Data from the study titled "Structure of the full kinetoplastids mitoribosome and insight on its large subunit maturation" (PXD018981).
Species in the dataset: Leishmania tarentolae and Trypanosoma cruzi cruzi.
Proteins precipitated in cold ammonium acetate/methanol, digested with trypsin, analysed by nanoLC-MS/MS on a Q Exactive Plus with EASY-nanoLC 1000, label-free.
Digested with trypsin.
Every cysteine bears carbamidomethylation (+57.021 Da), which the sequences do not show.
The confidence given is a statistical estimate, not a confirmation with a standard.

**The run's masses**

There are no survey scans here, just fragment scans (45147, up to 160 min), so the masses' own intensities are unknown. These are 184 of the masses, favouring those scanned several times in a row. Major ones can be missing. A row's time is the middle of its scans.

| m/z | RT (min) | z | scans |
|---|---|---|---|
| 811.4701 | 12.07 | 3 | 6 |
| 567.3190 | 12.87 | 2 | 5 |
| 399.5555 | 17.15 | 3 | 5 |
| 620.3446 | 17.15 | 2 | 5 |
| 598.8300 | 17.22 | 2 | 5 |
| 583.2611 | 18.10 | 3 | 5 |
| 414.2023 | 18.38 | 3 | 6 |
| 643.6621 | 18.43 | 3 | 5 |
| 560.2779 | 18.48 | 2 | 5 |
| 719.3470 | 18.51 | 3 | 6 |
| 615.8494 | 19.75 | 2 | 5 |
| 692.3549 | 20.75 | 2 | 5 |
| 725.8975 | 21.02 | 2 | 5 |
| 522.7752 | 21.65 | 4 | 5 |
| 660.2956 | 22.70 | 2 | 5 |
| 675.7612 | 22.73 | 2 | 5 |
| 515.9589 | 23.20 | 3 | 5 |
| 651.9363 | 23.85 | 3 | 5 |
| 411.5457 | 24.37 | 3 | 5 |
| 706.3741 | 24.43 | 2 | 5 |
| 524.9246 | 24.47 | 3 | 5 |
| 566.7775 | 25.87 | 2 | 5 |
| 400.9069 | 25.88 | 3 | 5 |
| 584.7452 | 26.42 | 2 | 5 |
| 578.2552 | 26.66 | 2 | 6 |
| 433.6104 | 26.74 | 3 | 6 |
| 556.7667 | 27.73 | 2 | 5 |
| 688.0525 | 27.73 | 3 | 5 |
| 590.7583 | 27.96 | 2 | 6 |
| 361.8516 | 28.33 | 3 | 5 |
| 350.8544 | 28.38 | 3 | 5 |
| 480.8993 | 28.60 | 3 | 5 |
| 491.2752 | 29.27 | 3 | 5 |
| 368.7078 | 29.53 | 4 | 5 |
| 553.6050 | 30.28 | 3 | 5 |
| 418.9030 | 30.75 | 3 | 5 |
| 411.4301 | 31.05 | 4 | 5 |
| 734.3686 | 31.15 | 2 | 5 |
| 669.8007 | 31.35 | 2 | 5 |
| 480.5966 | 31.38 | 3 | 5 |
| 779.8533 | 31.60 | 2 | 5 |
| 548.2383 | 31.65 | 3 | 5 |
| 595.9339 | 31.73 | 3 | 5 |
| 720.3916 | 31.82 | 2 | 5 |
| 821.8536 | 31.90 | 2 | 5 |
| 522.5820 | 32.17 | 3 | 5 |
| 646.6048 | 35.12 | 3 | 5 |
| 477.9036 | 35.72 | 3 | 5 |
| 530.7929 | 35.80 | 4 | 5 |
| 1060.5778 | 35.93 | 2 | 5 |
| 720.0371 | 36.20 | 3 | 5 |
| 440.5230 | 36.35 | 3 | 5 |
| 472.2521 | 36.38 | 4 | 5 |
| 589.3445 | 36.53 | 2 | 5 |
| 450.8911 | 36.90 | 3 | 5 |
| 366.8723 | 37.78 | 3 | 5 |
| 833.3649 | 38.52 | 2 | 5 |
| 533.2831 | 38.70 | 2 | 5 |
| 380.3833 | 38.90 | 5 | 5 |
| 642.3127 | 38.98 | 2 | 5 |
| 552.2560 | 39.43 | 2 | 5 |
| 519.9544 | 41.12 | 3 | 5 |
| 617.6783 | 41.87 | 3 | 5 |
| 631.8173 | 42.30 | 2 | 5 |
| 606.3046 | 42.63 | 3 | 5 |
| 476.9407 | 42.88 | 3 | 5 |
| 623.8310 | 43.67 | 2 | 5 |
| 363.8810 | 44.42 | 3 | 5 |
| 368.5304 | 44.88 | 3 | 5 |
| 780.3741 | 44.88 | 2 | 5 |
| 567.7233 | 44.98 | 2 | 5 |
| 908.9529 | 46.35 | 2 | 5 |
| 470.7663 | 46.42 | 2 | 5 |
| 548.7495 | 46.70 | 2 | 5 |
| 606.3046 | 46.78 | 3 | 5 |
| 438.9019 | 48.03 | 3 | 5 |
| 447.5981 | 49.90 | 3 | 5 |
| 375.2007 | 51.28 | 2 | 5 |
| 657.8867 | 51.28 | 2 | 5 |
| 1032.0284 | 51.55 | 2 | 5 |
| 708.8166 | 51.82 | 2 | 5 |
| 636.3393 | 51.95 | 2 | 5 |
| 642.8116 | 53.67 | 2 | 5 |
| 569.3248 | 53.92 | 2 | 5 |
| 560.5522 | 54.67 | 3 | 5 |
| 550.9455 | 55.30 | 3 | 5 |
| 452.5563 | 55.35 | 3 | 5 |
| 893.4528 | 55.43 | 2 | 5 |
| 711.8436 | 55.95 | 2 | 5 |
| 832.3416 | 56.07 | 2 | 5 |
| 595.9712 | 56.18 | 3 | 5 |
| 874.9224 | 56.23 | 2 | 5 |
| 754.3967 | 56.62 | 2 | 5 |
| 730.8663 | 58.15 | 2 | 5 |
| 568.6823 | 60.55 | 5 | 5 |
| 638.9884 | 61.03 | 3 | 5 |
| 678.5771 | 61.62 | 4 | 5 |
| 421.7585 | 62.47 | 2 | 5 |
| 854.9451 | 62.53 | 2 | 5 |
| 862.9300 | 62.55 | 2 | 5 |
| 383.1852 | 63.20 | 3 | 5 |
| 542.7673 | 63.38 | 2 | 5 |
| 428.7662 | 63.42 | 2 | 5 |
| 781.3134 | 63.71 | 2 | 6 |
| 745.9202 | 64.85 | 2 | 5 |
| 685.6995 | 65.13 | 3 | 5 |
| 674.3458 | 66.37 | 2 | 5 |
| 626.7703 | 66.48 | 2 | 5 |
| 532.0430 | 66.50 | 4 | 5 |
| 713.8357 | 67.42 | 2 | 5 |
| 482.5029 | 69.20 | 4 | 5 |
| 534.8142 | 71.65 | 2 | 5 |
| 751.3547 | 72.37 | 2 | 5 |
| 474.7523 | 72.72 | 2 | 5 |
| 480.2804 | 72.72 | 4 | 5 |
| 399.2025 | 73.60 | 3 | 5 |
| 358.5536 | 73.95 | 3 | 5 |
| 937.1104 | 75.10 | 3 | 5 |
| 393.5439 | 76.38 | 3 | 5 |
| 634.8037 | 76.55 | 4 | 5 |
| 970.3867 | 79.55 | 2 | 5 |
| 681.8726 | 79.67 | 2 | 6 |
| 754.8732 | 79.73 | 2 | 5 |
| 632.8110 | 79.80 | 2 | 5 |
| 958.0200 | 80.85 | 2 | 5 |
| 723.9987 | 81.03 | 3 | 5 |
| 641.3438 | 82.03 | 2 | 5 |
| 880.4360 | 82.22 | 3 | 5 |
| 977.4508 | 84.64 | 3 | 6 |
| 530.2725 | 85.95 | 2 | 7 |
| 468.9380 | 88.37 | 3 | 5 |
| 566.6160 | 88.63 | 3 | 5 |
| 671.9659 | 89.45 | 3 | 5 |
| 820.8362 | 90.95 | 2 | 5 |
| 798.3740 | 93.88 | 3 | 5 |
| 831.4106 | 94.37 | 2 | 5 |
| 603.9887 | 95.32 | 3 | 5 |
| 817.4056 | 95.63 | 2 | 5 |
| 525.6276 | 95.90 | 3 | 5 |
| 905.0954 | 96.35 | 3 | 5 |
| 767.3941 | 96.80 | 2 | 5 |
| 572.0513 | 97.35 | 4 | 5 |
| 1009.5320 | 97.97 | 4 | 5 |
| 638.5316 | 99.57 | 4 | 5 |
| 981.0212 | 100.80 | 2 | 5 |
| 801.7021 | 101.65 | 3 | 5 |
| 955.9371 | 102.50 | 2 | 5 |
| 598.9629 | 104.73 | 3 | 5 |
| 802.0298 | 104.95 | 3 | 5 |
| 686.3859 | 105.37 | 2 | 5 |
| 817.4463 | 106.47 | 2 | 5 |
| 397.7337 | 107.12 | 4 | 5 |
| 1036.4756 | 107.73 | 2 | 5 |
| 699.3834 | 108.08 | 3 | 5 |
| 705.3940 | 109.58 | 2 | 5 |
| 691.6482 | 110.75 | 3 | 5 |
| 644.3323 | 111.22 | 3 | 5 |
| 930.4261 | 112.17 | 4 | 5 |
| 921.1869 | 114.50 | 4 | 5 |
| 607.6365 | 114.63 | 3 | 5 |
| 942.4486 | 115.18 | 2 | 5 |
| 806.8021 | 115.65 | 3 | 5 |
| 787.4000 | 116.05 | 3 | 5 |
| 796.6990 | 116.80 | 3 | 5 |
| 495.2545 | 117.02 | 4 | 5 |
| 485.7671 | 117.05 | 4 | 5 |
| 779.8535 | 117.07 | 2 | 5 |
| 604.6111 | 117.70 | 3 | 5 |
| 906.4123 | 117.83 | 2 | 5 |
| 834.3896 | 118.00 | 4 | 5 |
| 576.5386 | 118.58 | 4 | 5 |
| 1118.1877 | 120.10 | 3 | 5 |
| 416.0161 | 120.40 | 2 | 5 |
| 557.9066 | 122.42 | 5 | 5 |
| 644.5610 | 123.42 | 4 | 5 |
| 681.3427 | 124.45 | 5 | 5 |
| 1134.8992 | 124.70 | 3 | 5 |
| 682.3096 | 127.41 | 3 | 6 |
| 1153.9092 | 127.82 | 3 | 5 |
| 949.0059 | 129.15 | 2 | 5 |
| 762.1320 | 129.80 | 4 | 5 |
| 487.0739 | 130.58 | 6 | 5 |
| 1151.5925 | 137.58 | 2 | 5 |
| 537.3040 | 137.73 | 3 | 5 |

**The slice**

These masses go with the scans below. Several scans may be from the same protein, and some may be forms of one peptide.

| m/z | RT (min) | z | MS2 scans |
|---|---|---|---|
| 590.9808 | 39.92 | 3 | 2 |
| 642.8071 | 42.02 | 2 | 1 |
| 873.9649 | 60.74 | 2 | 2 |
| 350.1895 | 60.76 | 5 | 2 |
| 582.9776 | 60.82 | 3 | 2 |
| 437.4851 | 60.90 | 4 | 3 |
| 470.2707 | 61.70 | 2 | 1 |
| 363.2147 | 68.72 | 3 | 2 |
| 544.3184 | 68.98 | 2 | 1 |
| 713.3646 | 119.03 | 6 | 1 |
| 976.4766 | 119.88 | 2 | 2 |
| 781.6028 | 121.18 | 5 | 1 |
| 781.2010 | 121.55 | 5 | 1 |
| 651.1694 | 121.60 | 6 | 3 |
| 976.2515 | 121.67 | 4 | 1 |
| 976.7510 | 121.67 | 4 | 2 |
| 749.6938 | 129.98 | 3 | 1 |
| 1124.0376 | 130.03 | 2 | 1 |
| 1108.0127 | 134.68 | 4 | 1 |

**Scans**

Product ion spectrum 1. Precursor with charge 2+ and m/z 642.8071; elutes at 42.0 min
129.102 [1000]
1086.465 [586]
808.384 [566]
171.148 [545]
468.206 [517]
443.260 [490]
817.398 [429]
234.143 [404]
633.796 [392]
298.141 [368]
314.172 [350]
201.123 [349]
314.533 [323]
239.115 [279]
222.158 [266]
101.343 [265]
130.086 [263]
Best hit: none found

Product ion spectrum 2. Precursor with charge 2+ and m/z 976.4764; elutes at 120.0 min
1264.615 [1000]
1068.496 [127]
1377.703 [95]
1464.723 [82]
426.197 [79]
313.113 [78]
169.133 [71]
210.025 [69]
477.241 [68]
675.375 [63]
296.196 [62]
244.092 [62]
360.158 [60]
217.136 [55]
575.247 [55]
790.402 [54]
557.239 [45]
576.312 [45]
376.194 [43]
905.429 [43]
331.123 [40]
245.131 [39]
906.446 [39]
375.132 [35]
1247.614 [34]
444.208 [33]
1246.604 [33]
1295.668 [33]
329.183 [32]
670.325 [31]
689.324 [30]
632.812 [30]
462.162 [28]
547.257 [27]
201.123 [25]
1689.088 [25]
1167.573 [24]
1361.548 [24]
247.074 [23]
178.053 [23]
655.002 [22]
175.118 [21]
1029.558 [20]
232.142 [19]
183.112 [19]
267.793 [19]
Best hit: LMDQSLPVYDDVVTGSGR
P(correct): 0.99
Assignments:
* 175.118 = y1
* 183.112 = int. SL-H2O
* 201.123 = int. SL
* 217.136 = a2
* 232.142 = y2
* 244.092 = int. DQ
* 245.131 = b2
* 247.074 = int. MD
* 313.113 = int. DQS-H2O
* 329.183 = int. QSL
* 331.123 = int. DQS
* 360.158 = b3
* 375.132 = int. MDQ
* 376.194 = y4
* 444.208 = y9-H2O++
* 462.162 = int. MDQS
* 477.241 = y5
* 547.257 = a5
* 557.239 = b5-H2O
* 575.247 = b5
* 576.312 = y6
* 632.812 = y12++
* 670.325 = b6-H2O
* 675.375 = y7
* 790.402 = y8
* 905.429 = y9
* 1068.496 = y10
* 1167.573 = y11
* 1246.604 = y12-H2O
* 1247.614 = y12-H2O isotope
* 1264.615 = y12
* 1377.703 = y13
* 1464.723 = y14

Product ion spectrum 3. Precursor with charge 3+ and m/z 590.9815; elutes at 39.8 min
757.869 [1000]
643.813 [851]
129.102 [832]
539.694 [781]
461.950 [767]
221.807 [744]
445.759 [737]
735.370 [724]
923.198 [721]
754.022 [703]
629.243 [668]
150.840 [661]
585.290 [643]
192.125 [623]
Best hit: KKEVTAGQGHDFAQVR
P(correct): 0.60
Assignments:
* 129.102 = b2++
* 643.813 = y12++
* 735.370 = y6
* 757.869 = y14++

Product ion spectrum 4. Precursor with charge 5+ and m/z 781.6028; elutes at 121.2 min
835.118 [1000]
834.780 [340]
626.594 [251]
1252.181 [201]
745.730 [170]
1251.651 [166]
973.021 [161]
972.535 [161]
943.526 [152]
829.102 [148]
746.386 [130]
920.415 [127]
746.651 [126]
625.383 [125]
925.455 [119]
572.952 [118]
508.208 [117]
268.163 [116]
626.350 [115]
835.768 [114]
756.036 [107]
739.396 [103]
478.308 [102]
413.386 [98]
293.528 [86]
Best hit: TGSDFQGQVPASPQPGLYQGFSDVHKLLANHPKPQR at M+2
P(correct): 0.55
Assignments:
* 508.208 = b5
* 625.383 = y5
* 745.730 = y19+++
* 834.780 = y22+++
* 835.118 = y22+++ isotope
* 920.415 = b9
* 972.535 = y17++
* 1251.651 = y22++

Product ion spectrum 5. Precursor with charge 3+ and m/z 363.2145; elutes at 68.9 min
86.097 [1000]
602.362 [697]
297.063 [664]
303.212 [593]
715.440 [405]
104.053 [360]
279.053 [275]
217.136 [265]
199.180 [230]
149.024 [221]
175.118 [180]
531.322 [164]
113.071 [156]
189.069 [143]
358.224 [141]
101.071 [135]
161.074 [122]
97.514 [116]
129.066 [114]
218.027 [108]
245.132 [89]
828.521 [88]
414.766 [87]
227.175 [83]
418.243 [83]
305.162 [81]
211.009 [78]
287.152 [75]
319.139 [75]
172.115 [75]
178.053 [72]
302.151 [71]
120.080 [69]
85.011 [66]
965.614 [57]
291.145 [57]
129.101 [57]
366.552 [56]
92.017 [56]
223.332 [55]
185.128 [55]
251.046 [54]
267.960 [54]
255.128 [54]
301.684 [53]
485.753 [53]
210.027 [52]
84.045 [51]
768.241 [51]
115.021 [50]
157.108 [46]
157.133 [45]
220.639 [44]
Best hit: AGMIIAIDKR
P(correct): 0.99
Assignments:
* 86.097 = immonium L/I
* 101.071 = a2
* 104.053 = immonium M
* 129.066 = b2
* 157.108 = y1-H2O
* 157.133 = int. IA-CO
* 161.074 = int. GM-CO
* 175.118 = y1
* 185.128 = int. IA
* 189.069 = int. GM
* 199.180 = int. II-CO
* 217.136 = int. MI-CO
* 227.175 = int. II
* 245.132 = int. MI
* 301.684 = y5++
* 302.151 = int. GMI
* 303.212 = y2
* 358.224 = y6++
* 414.766 = y7++
* 418.243 = y3
* 531.322 = y4
* 602.362 = y5
* 715.440 = y6
* 828.521 = y7

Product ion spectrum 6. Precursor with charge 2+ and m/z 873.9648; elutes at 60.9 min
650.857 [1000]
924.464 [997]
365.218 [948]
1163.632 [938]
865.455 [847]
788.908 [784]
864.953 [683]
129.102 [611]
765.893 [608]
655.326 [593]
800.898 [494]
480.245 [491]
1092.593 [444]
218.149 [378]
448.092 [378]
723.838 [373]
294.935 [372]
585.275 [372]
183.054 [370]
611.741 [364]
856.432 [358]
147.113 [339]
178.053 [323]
Best hit: VAFEHANEKKIDFAK
P(correct): 0.99
Assignments:
* 129.102 = y1-H2O
* 147.113 = y1
* 218.149 = y2
* 365.218 = y3
* 480.245 = y4
* 650.857 = y11++
* 655.326 = b6
* 788.908 = y13++
* 800.898 = b14++
* 864.953 = precursor-H2O++
* 865.455 = precursor-NH3++
* 1092.593 = y9
* 1163.632 = y10

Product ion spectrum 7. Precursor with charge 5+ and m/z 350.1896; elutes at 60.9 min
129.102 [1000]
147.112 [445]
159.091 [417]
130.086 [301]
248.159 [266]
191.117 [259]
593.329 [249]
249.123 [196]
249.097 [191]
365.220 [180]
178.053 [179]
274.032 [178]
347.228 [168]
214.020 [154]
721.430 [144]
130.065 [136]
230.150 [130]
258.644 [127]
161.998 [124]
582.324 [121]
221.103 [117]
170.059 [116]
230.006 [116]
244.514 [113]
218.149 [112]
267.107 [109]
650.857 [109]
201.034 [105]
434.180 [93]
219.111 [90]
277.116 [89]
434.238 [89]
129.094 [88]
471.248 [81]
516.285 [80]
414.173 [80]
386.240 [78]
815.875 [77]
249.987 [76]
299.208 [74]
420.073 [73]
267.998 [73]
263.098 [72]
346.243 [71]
Same neutral mass as scan 6, at another charge and at about the same time. The peaks in common include scan 6's y1, y2, y3 and y11++.
Best hit: VAFEHANEKKIDFAK
P(correct): 0.99
Assignments:
* 129.102 = y1-H2O
* 130.086 = y1-NH3
* 147.112 = y1
* 218.149 = y2
* 365.220 = y3
* 386.240 = int. EKK
* 434.238 = y11+++
* 582.324 = y10++
* 593.329 = y5
* 650.857 = y11++
* 721.430 = y6

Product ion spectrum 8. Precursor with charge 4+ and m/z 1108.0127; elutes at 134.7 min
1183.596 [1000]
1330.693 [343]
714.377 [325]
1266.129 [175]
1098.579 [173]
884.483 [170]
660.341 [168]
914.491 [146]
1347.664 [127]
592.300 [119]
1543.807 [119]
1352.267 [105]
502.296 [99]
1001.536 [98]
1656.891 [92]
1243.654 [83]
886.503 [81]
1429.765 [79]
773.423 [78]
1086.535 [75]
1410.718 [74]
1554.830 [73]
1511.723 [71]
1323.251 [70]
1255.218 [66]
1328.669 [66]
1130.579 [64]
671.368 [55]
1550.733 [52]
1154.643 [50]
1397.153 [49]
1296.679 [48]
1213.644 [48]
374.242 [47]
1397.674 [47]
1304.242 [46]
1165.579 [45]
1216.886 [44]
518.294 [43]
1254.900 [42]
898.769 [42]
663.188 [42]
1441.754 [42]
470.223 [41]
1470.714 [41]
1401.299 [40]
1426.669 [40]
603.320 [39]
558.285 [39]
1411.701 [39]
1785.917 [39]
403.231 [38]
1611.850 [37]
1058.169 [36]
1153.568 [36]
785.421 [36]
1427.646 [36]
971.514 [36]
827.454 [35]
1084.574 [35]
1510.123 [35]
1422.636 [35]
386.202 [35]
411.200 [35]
Best hit: LLFSGFDDDDMACFVYPEHASDAGKEVNIPGDSLPDVQQK at M+2
P(correct): 0.90
Assignments:
* 374.242 = b3
* 386.202 = y3-NH3
* 403.231 = y3
* 470.223 = int. PGDSL
* 502.296 = y4
* 518.294 = b5
* 592.300 = y11++
* 714.377 = y6
* 827.454 = y7
* 898.769 = y25+++
* 914.491 = y8
* 1086.535 = y10
* 1165.579 = y11-H2O
* 1183.596 = y11
* 1254.900 = y34+++
* 1266.129 = y24++
* 1296.679 = y12
* 1347.664 = y25++
* 1410.718 = y13
* 1427.646 = b39+++
* 1470.714 = y27++
* 1550.733 = y28++

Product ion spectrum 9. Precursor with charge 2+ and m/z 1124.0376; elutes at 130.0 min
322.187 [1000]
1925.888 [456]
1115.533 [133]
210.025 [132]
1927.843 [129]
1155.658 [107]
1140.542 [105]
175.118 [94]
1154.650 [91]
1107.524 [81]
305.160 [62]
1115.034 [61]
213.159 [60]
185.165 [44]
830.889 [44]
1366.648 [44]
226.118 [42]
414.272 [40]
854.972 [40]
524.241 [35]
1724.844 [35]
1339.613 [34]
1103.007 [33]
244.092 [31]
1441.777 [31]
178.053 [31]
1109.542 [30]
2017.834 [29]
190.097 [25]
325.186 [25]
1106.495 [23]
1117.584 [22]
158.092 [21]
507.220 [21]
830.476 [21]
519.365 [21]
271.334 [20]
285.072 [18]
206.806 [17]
Best hit: IVMNENYSRPSFWVSDFR
P(correct): 0.90
Assignments:
* 158.092 = y1-NH3
* 175.118 = y1
* 185.165 = a2
* 213.159 = b2
* 244.092 = int. NE
* 305.160 = y2-NH3
* 322.187 = y2
* 507.220 = y4-NH3
* 524.241 = y4
* 830.889 = y13++
* 1107.524 = b9
* 1115.034 = precursor-H2O++
* 1115.533 = precursor-NH3++
* 1140.542 = y9
* 1366.648 = y11-NH3
* 1925.888 = b16

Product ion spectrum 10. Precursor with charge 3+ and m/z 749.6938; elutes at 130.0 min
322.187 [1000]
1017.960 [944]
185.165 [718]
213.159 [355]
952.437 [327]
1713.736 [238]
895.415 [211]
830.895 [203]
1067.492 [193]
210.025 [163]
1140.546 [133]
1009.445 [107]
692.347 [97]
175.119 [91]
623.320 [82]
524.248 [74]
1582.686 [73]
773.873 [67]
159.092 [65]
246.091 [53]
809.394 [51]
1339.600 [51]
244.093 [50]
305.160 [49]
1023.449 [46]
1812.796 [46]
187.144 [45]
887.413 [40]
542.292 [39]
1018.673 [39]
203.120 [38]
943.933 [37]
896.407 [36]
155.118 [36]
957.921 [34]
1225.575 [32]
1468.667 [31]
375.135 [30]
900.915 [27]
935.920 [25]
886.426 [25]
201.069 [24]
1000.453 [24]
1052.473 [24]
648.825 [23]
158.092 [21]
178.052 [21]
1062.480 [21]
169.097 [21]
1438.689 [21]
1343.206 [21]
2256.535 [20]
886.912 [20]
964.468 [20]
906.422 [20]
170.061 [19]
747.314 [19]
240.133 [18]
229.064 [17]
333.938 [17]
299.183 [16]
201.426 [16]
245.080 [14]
The same neutral mass as scan 9, in a different charge state and at about the same time. Shared peaks include that scan's b2, y1, y2, y4, y9 and y13++.
Best hit: IVMNENYSRPSFWVSDFR
P(correct): 0.99
Assignments:
* 158.092 = y1-NH3
* 159.092 = immonium W
* 175.119 = y1
* 185.165 = a2
* 213.159 = b2
* 244.093 = int. NE
* 246.091 = int. MN
* 305.160 = y2-NH3
* 322.187 = y2
* 375.135 = int. MNE
* 524.248 = y4
* 623.320 = y5
* 648.825 = y10++
* 692.347 = y11++
* 773.873 = y12++
* 809.394 = y6
* 830.895 = y13++
* 886.912 = y14-NH3++
* 887.413 = y14-NH3++ isotope
* 895.415 = y14++
* 943.933 = y15-NH3++
* 952.437 = y15++
* 1009.445 = y16-NH3++
* 1017.960 = y16++
* 1067.492 = y17++
* 1140.546 = y9
* 1438.689 = b12

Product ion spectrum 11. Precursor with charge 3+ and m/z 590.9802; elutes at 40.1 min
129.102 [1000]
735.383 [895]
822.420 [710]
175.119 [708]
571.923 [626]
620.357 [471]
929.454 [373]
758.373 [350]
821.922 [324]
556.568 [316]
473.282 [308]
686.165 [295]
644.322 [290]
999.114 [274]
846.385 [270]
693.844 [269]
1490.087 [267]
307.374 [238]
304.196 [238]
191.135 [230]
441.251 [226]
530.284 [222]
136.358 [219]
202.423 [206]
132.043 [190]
Best hit: KKEVTAGQGHDFAQVR
P(correct): 0.90
Assignments:
* 129.102 = b2++
* 175.119 = y1
* 441.251 = b9-H2O++
* 473.282 = y4
* 620.357 = y5
* 735.383 = y6
* 821.922 = y15++
* 929.454 = y8

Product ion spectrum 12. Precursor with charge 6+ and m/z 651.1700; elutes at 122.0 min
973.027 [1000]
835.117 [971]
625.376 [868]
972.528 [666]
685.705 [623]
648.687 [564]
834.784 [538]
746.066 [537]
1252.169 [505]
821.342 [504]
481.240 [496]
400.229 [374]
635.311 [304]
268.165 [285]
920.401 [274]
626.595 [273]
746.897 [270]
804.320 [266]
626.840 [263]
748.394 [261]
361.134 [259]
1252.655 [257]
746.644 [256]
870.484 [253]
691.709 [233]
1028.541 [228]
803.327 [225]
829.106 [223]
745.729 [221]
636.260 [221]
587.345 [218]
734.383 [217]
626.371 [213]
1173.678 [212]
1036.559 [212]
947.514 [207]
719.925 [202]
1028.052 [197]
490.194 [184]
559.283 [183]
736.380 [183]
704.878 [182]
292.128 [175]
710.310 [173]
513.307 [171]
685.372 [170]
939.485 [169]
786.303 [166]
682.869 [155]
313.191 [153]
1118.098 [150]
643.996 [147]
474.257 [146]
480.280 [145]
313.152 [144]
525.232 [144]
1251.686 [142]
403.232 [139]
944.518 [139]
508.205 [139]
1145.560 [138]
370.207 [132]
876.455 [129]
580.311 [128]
Best hit: TGSDFQGQVPASPQPGLYQGFSDVHKLLANHPKPQR
P(correct): 0.90
Assignments:
* 268.165 = int. VPA
* 292.128 = int. YQ
* 313.152 = int. SPQ
* 313.191 = y5++
* 361.134 = b4
* 400.229 = y3
* 474.257 = y8++
* 480.280 = y12+++
* 481.240 = int. PASPQ
* 490.194 = b5-H2O
* 508.205 = b5
* 513.307 = y13+++
* 559.283 = int. PGLYQ
* 587.345 = y10++
* 625.376 = y5
* 636.260 = b6
* 648.687 = y17+++
* 719.925 = y12++
* 745.729 = y19+++
* 746.066 = y19+++ isotope
* 803.327 = b8-H2O
* 804.320 = b8-NH3
* 821.342 = b8
* 834.784 = y22+++
* 835.117 = y22+++ isotope
* 870.484 = y15++
* 920.401 = b9
* 947.514 = y8
* 972.528 = y17++
* 973.027 = y17++ isotope
* 1028.052 = y18-NH3++
* 1036.559 = y18++
* 1118.098 = y19++
* 1173.678 = y10
* 1251.686 = y22++

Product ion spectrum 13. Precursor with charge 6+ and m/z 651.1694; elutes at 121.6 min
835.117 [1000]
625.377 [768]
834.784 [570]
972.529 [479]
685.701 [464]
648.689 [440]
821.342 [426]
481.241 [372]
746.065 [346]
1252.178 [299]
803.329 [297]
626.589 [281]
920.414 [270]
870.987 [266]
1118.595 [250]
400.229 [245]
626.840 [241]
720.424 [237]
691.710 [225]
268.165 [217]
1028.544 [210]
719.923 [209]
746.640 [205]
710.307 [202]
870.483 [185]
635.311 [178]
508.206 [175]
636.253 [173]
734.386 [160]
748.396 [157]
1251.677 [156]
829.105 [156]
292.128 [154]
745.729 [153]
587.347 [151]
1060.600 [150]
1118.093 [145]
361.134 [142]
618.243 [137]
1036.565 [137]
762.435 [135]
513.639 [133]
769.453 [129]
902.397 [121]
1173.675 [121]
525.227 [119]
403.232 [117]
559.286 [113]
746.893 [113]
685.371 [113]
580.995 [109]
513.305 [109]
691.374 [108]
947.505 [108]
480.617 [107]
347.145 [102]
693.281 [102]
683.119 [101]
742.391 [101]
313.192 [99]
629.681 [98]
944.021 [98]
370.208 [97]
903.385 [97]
The same precursor as scan 12 and at about the same time. The peaks in common include that scan's y15++, y17++, y17+++, y18++, y19++, y19+++, y22++ and y22+++.
Best hit: TGSDFQGQVPASPQPGLYQGFSDVHKLLANHPKPQR
P(correct): 0.99
Assignments:
* 268.165 = int. VPA
* 292.128 = int. YQ
* 313.192 = y5++
* 361.134 = b4
* 400.229 = y3
* 481.241 = int. PASPQ
* 508.206 = b5
* 513.305 = y13+++
* 513.639 = y13+++ isotope
* 559.286 = int. PGLYQ
* 587.347 = y10++
* 618.243 = b6-H2O
* 625.377 = y5
* 629.681 = y16+++
* 636.253 = b6
* 648.689 = y17+++
* 691.374 = y18+++
* 691.710 = y18+++ isotope
* 693.281 = b7
* 719.923 = y12++
* 720.424 = y12++ isotope
* 745.729 = y19+++
* 746.065 = y19+++ isotope
* 762.435 = y6
* 769.453 = y13++
* 803.329 = b8-H2O
* 821.342 = b8
* 834.784 = y22+++
* 835.117 = y22+++ isotope
* 870.483 = y15++
* 870.987 = y15++ isotope
* 902.397 = b9-H2O
* 903.385 = b9-NH3
* 920.414 = b9
* 944.021 = y16++
* 947.505 = y8
* 972.529 = y17++
* 1036.565 = y18++
* 1060.600 = y9
* 1118.093 = y19++
* 1118.595 = y19++ isotope
* 1173.675 = y10
* 1251.677 = y22++
* 1252.178 = y22++ isotope

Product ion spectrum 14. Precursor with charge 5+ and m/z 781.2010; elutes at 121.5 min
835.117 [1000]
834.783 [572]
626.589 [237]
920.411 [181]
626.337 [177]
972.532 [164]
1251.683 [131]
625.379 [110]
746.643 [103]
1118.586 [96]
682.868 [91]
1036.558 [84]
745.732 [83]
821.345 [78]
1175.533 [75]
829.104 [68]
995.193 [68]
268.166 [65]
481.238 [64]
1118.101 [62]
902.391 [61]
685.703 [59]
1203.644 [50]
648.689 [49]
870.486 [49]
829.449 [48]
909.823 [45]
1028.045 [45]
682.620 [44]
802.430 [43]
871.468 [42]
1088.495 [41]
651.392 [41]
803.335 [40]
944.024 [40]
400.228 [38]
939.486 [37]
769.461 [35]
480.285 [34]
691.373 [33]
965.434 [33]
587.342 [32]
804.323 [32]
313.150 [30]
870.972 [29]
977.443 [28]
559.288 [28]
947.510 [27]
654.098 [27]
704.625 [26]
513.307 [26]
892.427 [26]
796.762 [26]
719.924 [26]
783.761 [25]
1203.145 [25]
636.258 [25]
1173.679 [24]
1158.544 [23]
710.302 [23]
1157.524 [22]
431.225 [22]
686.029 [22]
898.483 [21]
The same neutral mass as scan 13, at another charge and at about the same time. Recurring here: scan 13's y17++, y17+++, y18++, y18+++, y19++, y19+++, y22++ and y22+++.
Best hit: TGSDFQGQVPASPQPGLYQGFSDVHKLLANHPKPQR
P(correct): 0.99
Assignments:
* 268.166 = int. VPA
* 313.150 = int. SPQ
* 400.228 = y3
* 480.285 = y12+++
* 481.238 = int. PASPQ
* 513.307 = y13+++
* 559.288 = int. PGLYQ
* 587.342 = y10++
* 625.379 = y5
* 636.258 = b6
* 648.689 = y17+++
* 651.392 = y11++
* 691.373 = y18+++
* 719.924 = y12++
* 745.732 = y19+++
* 769.461 = y13++
* 802.430 = y21+++
* 803.335 = b8-H2O
* 804.323 = b8-NH3
* 821.345 = b8
* 834.783 = y22+++
* 835.117 = y22+++ isotope
* 870.486 = y15++
* 902.391 = b9-H2O
* 909.823 = y24+++
* 920.411 = b9
* 944.024 = y16++
* 947.510 = y8
* 972.532 = y17++
* 1028.045 = y18-NH3++
* 1036.558 = y18++
* 1088.495 = b11
* 1118.101 = y19++
* 1157.524 = b12-H2O
* 1173.679 = y10
* 1175.533 = b12
* 1203.145 = y21++
* 1203.644 = y21++ isotope
* 1251.683 = y22++

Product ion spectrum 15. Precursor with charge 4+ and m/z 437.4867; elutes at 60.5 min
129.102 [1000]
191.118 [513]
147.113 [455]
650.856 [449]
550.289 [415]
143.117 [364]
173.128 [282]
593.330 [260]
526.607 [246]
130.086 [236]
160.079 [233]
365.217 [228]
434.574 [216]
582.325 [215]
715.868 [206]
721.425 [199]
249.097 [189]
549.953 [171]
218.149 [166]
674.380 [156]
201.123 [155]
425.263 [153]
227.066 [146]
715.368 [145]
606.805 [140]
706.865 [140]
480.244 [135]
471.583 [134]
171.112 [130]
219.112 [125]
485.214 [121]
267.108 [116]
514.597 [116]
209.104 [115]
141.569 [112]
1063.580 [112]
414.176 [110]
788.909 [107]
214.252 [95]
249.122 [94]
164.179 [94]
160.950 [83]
Same neutral mass as scan 6, at another charge and at about the same time. Shared peaks include scan 6's y1, y2, y3, y4, y11++ and y13++.
Best hit: VAFEHANEKKIDFAK
P(correct): 0.99
Assignments:
* 129.102 = y1-H2O
* 130.086 = y1-NH3
* 143.117 = a2
* 147.113 = y1
* 171.112 = b2
* 191.118 = int. AF-CO
* 201.123 = y2-NH3
* 209.104 = int. HA
* 218.149 = y2
* 219.112 = int. AF
* 249.097 = int. EH-H2O
* 267.108 = int. EH
* 365.217 = y3
* 414.176 = int. FEH
* 425.263 = y7++
* 480.244 = y4
* 485.214 = int. AFEH
* 549.953 = y14+++
* 582.325 = y10++
* 593.330 = y5
* 650.856 = y11++
* 706.865 = y12-NH3++
* 715.368 = y12++
* 715.868 = y12++ isotope
* 721.425 = y6
* 788.909 = y13++

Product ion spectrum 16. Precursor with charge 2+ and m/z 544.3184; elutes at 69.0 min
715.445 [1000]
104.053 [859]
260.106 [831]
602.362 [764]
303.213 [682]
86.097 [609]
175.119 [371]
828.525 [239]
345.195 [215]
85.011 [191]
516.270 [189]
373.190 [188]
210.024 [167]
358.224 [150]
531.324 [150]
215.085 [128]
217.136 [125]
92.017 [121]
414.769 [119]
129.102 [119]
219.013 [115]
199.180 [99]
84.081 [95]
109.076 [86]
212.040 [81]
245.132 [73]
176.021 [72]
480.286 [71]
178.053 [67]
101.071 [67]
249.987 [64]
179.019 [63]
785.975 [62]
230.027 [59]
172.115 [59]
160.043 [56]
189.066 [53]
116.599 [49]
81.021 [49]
The same neutral mass as scan 5, in a different charge state and at about the same time. Shared peaks include scan 5's y1, y2, y4, y5, y6, y6++, y7 and y7++.
Best hit: AGMIIAIDKR
P(correct): 0.99
Assignments:
* 84.081 = immonium K-NH3
* 86.097 = immonium L/I
* 101.071 = a2
* 104.053 = immonium M
* 175.119 = y1
* 217.136 = int. MI-CO
* 245.132 = int. MI
* 260.106 = b3
* 303.213 = y2
* 345.195 = a4
* 358.224 = y6++
* 373.190 = b4
* 414.769 = y7++
* 480.286 = y8++
* 531.324 = y4
* 602.362 = y5
* 715.445 = y6
* 828.525 = y7

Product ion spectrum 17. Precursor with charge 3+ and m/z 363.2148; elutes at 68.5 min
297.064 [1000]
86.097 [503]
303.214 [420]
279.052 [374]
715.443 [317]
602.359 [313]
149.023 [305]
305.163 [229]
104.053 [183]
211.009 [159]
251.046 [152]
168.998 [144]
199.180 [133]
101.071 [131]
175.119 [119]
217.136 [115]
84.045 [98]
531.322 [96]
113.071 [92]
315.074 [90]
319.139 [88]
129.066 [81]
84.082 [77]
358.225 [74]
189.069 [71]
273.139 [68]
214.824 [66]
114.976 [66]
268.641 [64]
The same neutral mass as scan 16, in a different charge state and at about the same time. Recurring here: that scan's y1, y2, y4, y5, y6 and y6++.
Best hit: AGMIIAIDKR
P(correct): 0.99
Assignments:
* 84.082 = immonium K-NH3
* 86.097 = immonium L/I
* 101.071 = a2
* 104.053 = immonium M
* 129.066 = b2
* 175.119 = y1
* 303.214 = y2
* 358.225 = y6++
* 531.322 = y4
* 602.359 = y5
* 715.443 = y6

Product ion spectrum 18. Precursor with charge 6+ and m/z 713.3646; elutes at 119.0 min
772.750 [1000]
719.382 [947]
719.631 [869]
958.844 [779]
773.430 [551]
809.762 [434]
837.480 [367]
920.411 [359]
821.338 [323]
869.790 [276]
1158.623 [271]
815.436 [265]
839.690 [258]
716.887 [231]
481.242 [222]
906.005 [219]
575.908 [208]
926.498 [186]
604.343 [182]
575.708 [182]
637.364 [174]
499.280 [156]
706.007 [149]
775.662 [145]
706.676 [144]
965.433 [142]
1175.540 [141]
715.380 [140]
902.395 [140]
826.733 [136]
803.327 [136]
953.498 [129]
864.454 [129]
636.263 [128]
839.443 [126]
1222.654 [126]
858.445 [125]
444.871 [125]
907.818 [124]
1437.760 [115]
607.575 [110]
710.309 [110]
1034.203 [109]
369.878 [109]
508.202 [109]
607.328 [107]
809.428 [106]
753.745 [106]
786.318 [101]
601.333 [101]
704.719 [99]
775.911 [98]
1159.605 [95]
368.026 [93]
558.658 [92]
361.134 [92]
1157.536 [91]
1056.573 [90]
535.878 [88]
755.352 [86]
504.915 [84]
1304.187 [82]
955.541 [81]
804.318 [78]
Best hit: TGSDFQGQVPASPQPGLYQGFSDVHKLLANHPKPQRESR at M+1
P(correct): 0.98
Assignments:
* 361.134 = b4
* 481.242 = int. PASPQ
* 499.280 = y8++
* 508.202 = b5
* 558.658 = y14+++
* 604.343 = y15+++
* 636.263 = b6
* 637.364 = y16+++
* 704.719 = y18+++
* 716.887 = y12++
* 753.745 = y19+++
* 772.750 = y20+++
* 773.430 = y13++
* 803.327 = b8-H2O
* 804.318 = b8-NH3
* 815.436 = y21+++
* 821.338 = b8
* 837.480 = y14++
* 869.790 = y22+++
* 902.395 = b9-H2O
* 906.005 = y15++
* 920.411 = b9
* 926.498 = y24+++
* 955.541 = y16++
* 958.844 = y25+++
* 1056.573 = y18++
* 1157.536 = b12-H2O
* 1158.623 = y20++
* 1175.540 = b12
* 1222.654 = y21++
* 1304.187 = y22++
* 1437.760 = y25++

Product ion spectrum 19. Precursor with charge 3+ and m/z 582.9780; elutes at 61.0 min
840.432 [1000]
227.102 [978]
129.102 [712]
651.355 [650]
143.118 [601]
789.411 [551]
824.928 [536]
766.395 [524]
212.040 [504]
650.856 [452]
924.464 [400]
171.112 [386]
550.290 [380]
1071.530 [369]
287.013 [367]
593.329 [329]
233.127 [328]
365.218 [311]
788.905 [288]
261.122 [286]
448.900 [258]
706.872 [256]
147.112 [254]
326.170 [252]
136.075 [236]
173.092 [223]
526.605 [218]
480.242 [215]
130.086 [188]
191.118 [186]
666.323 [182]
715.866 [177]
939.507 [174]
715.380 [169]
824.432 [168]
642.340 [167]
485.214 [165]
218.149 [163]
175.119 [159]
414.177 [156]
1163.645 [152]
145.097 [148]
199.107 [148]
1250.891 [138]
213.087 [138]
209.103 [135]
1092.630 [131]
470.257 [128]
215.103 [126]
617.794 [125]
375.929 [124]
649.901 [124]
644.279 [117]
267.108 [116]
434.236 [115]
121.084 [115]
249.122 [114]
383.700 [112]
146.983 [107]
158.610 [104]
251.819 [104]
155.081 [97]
Same neutral mass as scan 7, at another charge and at about the same time. Recurring here: that scan's y1, y2, y3, y5 and y11++.
Best hit: VAFEHANEKKIDFAK
P(correct): 0.99
Assignments:
* 129.102 = y1-H2O
* 130.086 = y1-NH3
* 143.118 = a2
* 147.112 = y1
* 171.112 = b2
* 218.149 = y2
* 365.218 = y3
* 414.177 = int. FEH
* 480.242 = y4
* 485.214 = int. AFEH
* 593.329 = y5
* 642.340 = y11-NH3++
* 650.856 = y11++
* 651.355 = y11++ isotope
* 706.872 = y12-NH3++
* 715.380 = y12++
* 788.905 = y13++
* 824.432 = y14++
* 1163.645 = y10

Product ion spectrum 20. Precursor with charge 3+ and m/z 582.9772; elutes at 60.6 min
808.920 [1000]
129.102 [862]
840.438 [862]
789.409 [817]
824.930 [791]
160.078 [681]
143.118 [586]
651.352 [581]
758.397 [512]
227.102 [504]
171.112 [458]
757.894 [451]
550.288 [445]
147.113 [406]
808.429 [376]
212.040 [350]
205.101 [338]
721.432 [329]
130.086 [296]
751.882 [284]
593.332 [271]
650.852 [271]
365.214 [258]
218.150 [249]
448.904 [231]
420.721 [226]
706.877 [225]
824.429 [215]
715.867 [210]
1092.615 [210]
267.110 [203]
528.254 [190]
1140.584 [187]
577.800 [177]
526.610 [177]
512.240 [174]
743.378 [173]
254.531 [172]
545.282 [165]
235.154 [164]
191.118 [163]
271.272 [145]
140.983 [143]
Same neutral mass as scan 7, at another charge and at about the same time. Recurring here: that scan's y1, y2, y3, y5, y6 and y11++.
Best hit: VAFEHANEKKIDFAK
P(correct): 0.99
Assignments:
* 129.102 = y1-H2O
* 130.086 = y1-NH3
* 143.118 = a2
* 147.113 = y1
* 171.112 = b2
* 218.150 = y2
* 365.214 = y3
* 577.800 = b10++
* 593.332 = y5
* 650.852 = y11++
* 721.432 = y6
* 824.429 = y14++
* 1092.615 = y9

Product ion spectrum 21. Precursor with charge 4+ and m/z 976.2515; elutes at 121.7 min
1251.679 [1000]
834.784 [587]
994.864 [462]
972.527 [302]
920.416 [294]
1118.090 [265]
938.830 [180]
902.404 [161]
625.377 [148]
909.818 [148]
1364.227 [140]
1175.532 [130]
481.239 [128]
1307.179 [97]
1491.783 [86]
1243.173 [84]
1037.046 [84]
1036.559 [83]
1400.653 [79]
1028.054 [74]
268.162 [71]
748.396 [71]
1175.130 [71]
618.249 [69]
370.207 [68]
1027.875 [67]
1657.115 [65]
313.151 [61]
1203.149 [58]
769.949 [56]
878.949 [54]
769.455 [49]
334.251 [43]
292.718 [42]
Same neutral mass as scan 12, in a different charge state and at about the same time. Shared peaks include scan 12's b9, y5, y17++, y18++, y19++, y22++ and y22+++.
Best hit: TGSDFQGQVPASPQPGLYQGFSDVHKLLANHPKPQR
P(correct): 0.90
Assignments:
* 313.151 = int. SPQ
* 481.239 = int. PASPQ
* 618.249 = b6-H2O
* 625.377 = y5
* 769.455 = y13++
* 834.784 = y22+++
* 902.404 = b9-H2O
* 909.818 = y24+++
* 920.416 = b9
* 938.830 = y25+++
* 972.527 = y17++
* 994.864 = y27+++
* 1027.875 = y28+++
* 1028.054 = y18-NH3++
* 1036.559 = y18++
* 1118.090 = y19++
* 1175.532 = b12
* 1203.149 = y21++
* 1243.173 = y22-NH3++
* 1251.679 = y22++
* 1307.179 = y23-NH3++
* 1364.227 = y24++
* 1400.653 = b14
* 1491.783 = y27++

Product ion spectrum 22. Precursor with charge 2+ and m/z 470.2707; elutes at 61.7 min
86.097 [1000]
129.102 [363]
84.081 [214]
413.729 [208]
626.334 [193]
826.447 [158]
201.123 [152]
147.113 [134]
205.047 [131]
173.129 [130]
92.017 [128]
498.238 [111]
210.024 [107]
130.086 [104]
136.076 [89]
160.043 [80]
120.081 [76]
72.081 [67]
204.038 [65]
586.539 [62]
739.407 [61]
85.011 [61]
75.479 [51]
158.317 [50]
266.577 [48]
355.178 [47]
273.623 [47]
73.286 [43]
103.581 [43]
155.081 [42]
Best hit: ISLKGMYK
P(correct): 0.95
Assignments:
* 84.081 = immonium K-NH3
* 86.097 = immonium L/I
* 129.102 = y1-H2O
* 130.086 = y1-NH3
* 136.076 = immonium Y
* 147.113 = y1
* 173.129 = a2
* 201.123 = b2
* 413.729 = y7++
* 498.238 = y4
* 626.334 = y5
* 826.447 = y7

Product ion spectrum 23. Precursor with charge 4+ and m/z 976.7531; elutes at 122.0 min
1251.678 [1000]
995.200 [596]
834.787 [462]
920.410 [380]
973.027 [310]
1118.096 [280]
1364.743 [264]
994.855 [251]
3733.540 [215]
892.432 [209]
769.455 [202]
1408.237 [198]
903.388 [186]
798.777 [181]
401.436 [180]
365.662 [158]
Best hit: TGSDFQGQVPASPQPGLYQGFSDVHKLLANHPKPQR at M+2
P(correct): 0.55
Runners-up: TGSDFQGQVPASPQ(+0.98)PGLYQGFSDVHKLLANHPKPQR at M+1, probability 0.05
Deamidation and a 13C precursor both add about 1 Da.
Assignments for the first candidate:
* 769.455 = y13++
* 834.787 = y22+++
* 903.388 = b9-NH3
* 920.410 = b9
* 994.855 = y27+++
* 1118.096 = y19++
* 1251.678 = y22++

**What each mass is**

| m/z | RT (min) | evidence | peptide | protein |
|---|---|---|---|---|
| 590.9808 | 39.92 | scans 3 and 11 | KKEVTAGQGHDFAQVR | Translation elongation factor KOW-like domain-containing protein (A0A2V2XAN8) |
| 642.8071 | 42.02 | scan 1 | unknown | - |
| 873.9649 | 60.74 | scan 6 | VAFEHANEKKIDFAK | Uncharacterized protein (A0A2V2WC61) |
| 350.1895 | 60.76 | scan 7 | VAFEHANEKKIDFAK | Uncharacterized protein (A0A2V2WC61) |
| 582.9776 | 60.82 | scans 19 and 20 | VAFEHANEKKIDFAK | Uncharacterized protein (A0A2V2WC61) |
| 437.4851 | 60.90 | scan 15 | VAFEHANEKKIDFAK | Uncharacterized protein (A0A2V2WC61) |
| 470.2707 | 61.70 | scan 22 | ISLKGMYK | Translation elongation factor KOW-like domain-containing protein (A0A2V2XAN8) |
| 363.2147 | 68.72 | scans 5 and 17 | AGMIIAIDKR | Translation elongation factor KOW-like domain-containing protein (A0A2V2XAN8) |
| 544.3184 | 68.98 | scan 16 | AGMIIAIDKR | Translation elongation factor KOW-like domain-containing protein (A0A2V2XAN8) |
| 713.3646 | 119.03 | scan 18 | TGSDFQGQVPASPQPGLYQGFSDVHKLLANHPKPQRESR at M+1 | Uncharacterized protein (A0A2V2WC61) |
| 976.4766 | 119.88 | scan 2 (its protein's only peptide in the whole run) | LMDQSLPVYDDVVTGSGR | Cytochrome-c oxidase (A0A2V2XHD3) (rests on one peptide) |
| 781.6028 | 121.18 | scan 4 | TGSDFQGQVPASPQPGLYQGFSDVHKLLANHPKPQR at M+2 (uncertain) | Uncharacterized protein (A0A2V2WC61), if the peptide is right |
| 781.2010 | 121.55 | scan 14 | TGSDFQGQVPASPQPGLYQGFSDVHKLLANHPKPQR | Uncharacterized protein (A0A2V2WC61) |
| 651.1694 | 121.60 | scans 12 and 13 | TGSDFQGQVPASPQPGLYQGFSDVHKLLANHPKPQR | Uncharacterized protein (A0A2V2WC61) |
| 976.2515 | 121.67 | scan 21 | TGSDFQGQVPASPQPGLYQGFSDVHKLLANHPKPQR | Uncharacterized protein (A0A2V2WC61) |
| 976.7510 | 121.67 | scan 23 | TGSDFQGQVPASPQPGLYQGFSDVHKLLANHPKPQR at M+2 (uncertain) | Uncharacterized protein (A0A2V2WC61), if the peptide is right |
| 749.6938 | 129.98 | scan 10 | IVMNENYSRPSFWVSDFR | Uncharacterized protein (A0A2V2WC61) |
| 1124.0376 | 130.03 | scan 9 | IVMNENYSRPSFWVSDFR | Uncharacterized protein (A0A2V2WC61) |
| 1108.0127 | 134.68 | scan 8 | LLFSGFDDDDMACFVYPEHASDAGKEVNIPGDSLPDVQQK at M+2 | Translation elongation factor KOW-like domain-containing protein (A0A2V2XAN8) |

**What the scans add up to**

- Scans 5, 8, 11, 16, 17 and 22: 4 peptides of Translation elongation factor KOW-like domain-containing protein (C3747_20g85, A0A2V2XAN8, Trypanosoma cruzi). These scans cover residues 43-52, 83-98, 104-143 and 186-193 of its 233 residues. Scan 3 may belong here too.
- Scans 6, 7, 9, 10, 12, 13, 14, 15, 18, 19, 20 and 21: 4 peptides of Uncharacterized protein (C3747_123g61, A0A2V2WC61, Trypanosoma cruzi). These scans cover residues 44-61, 68-106 and 117-131 of its 185 residues. Scans 4 and 23 may belong here too.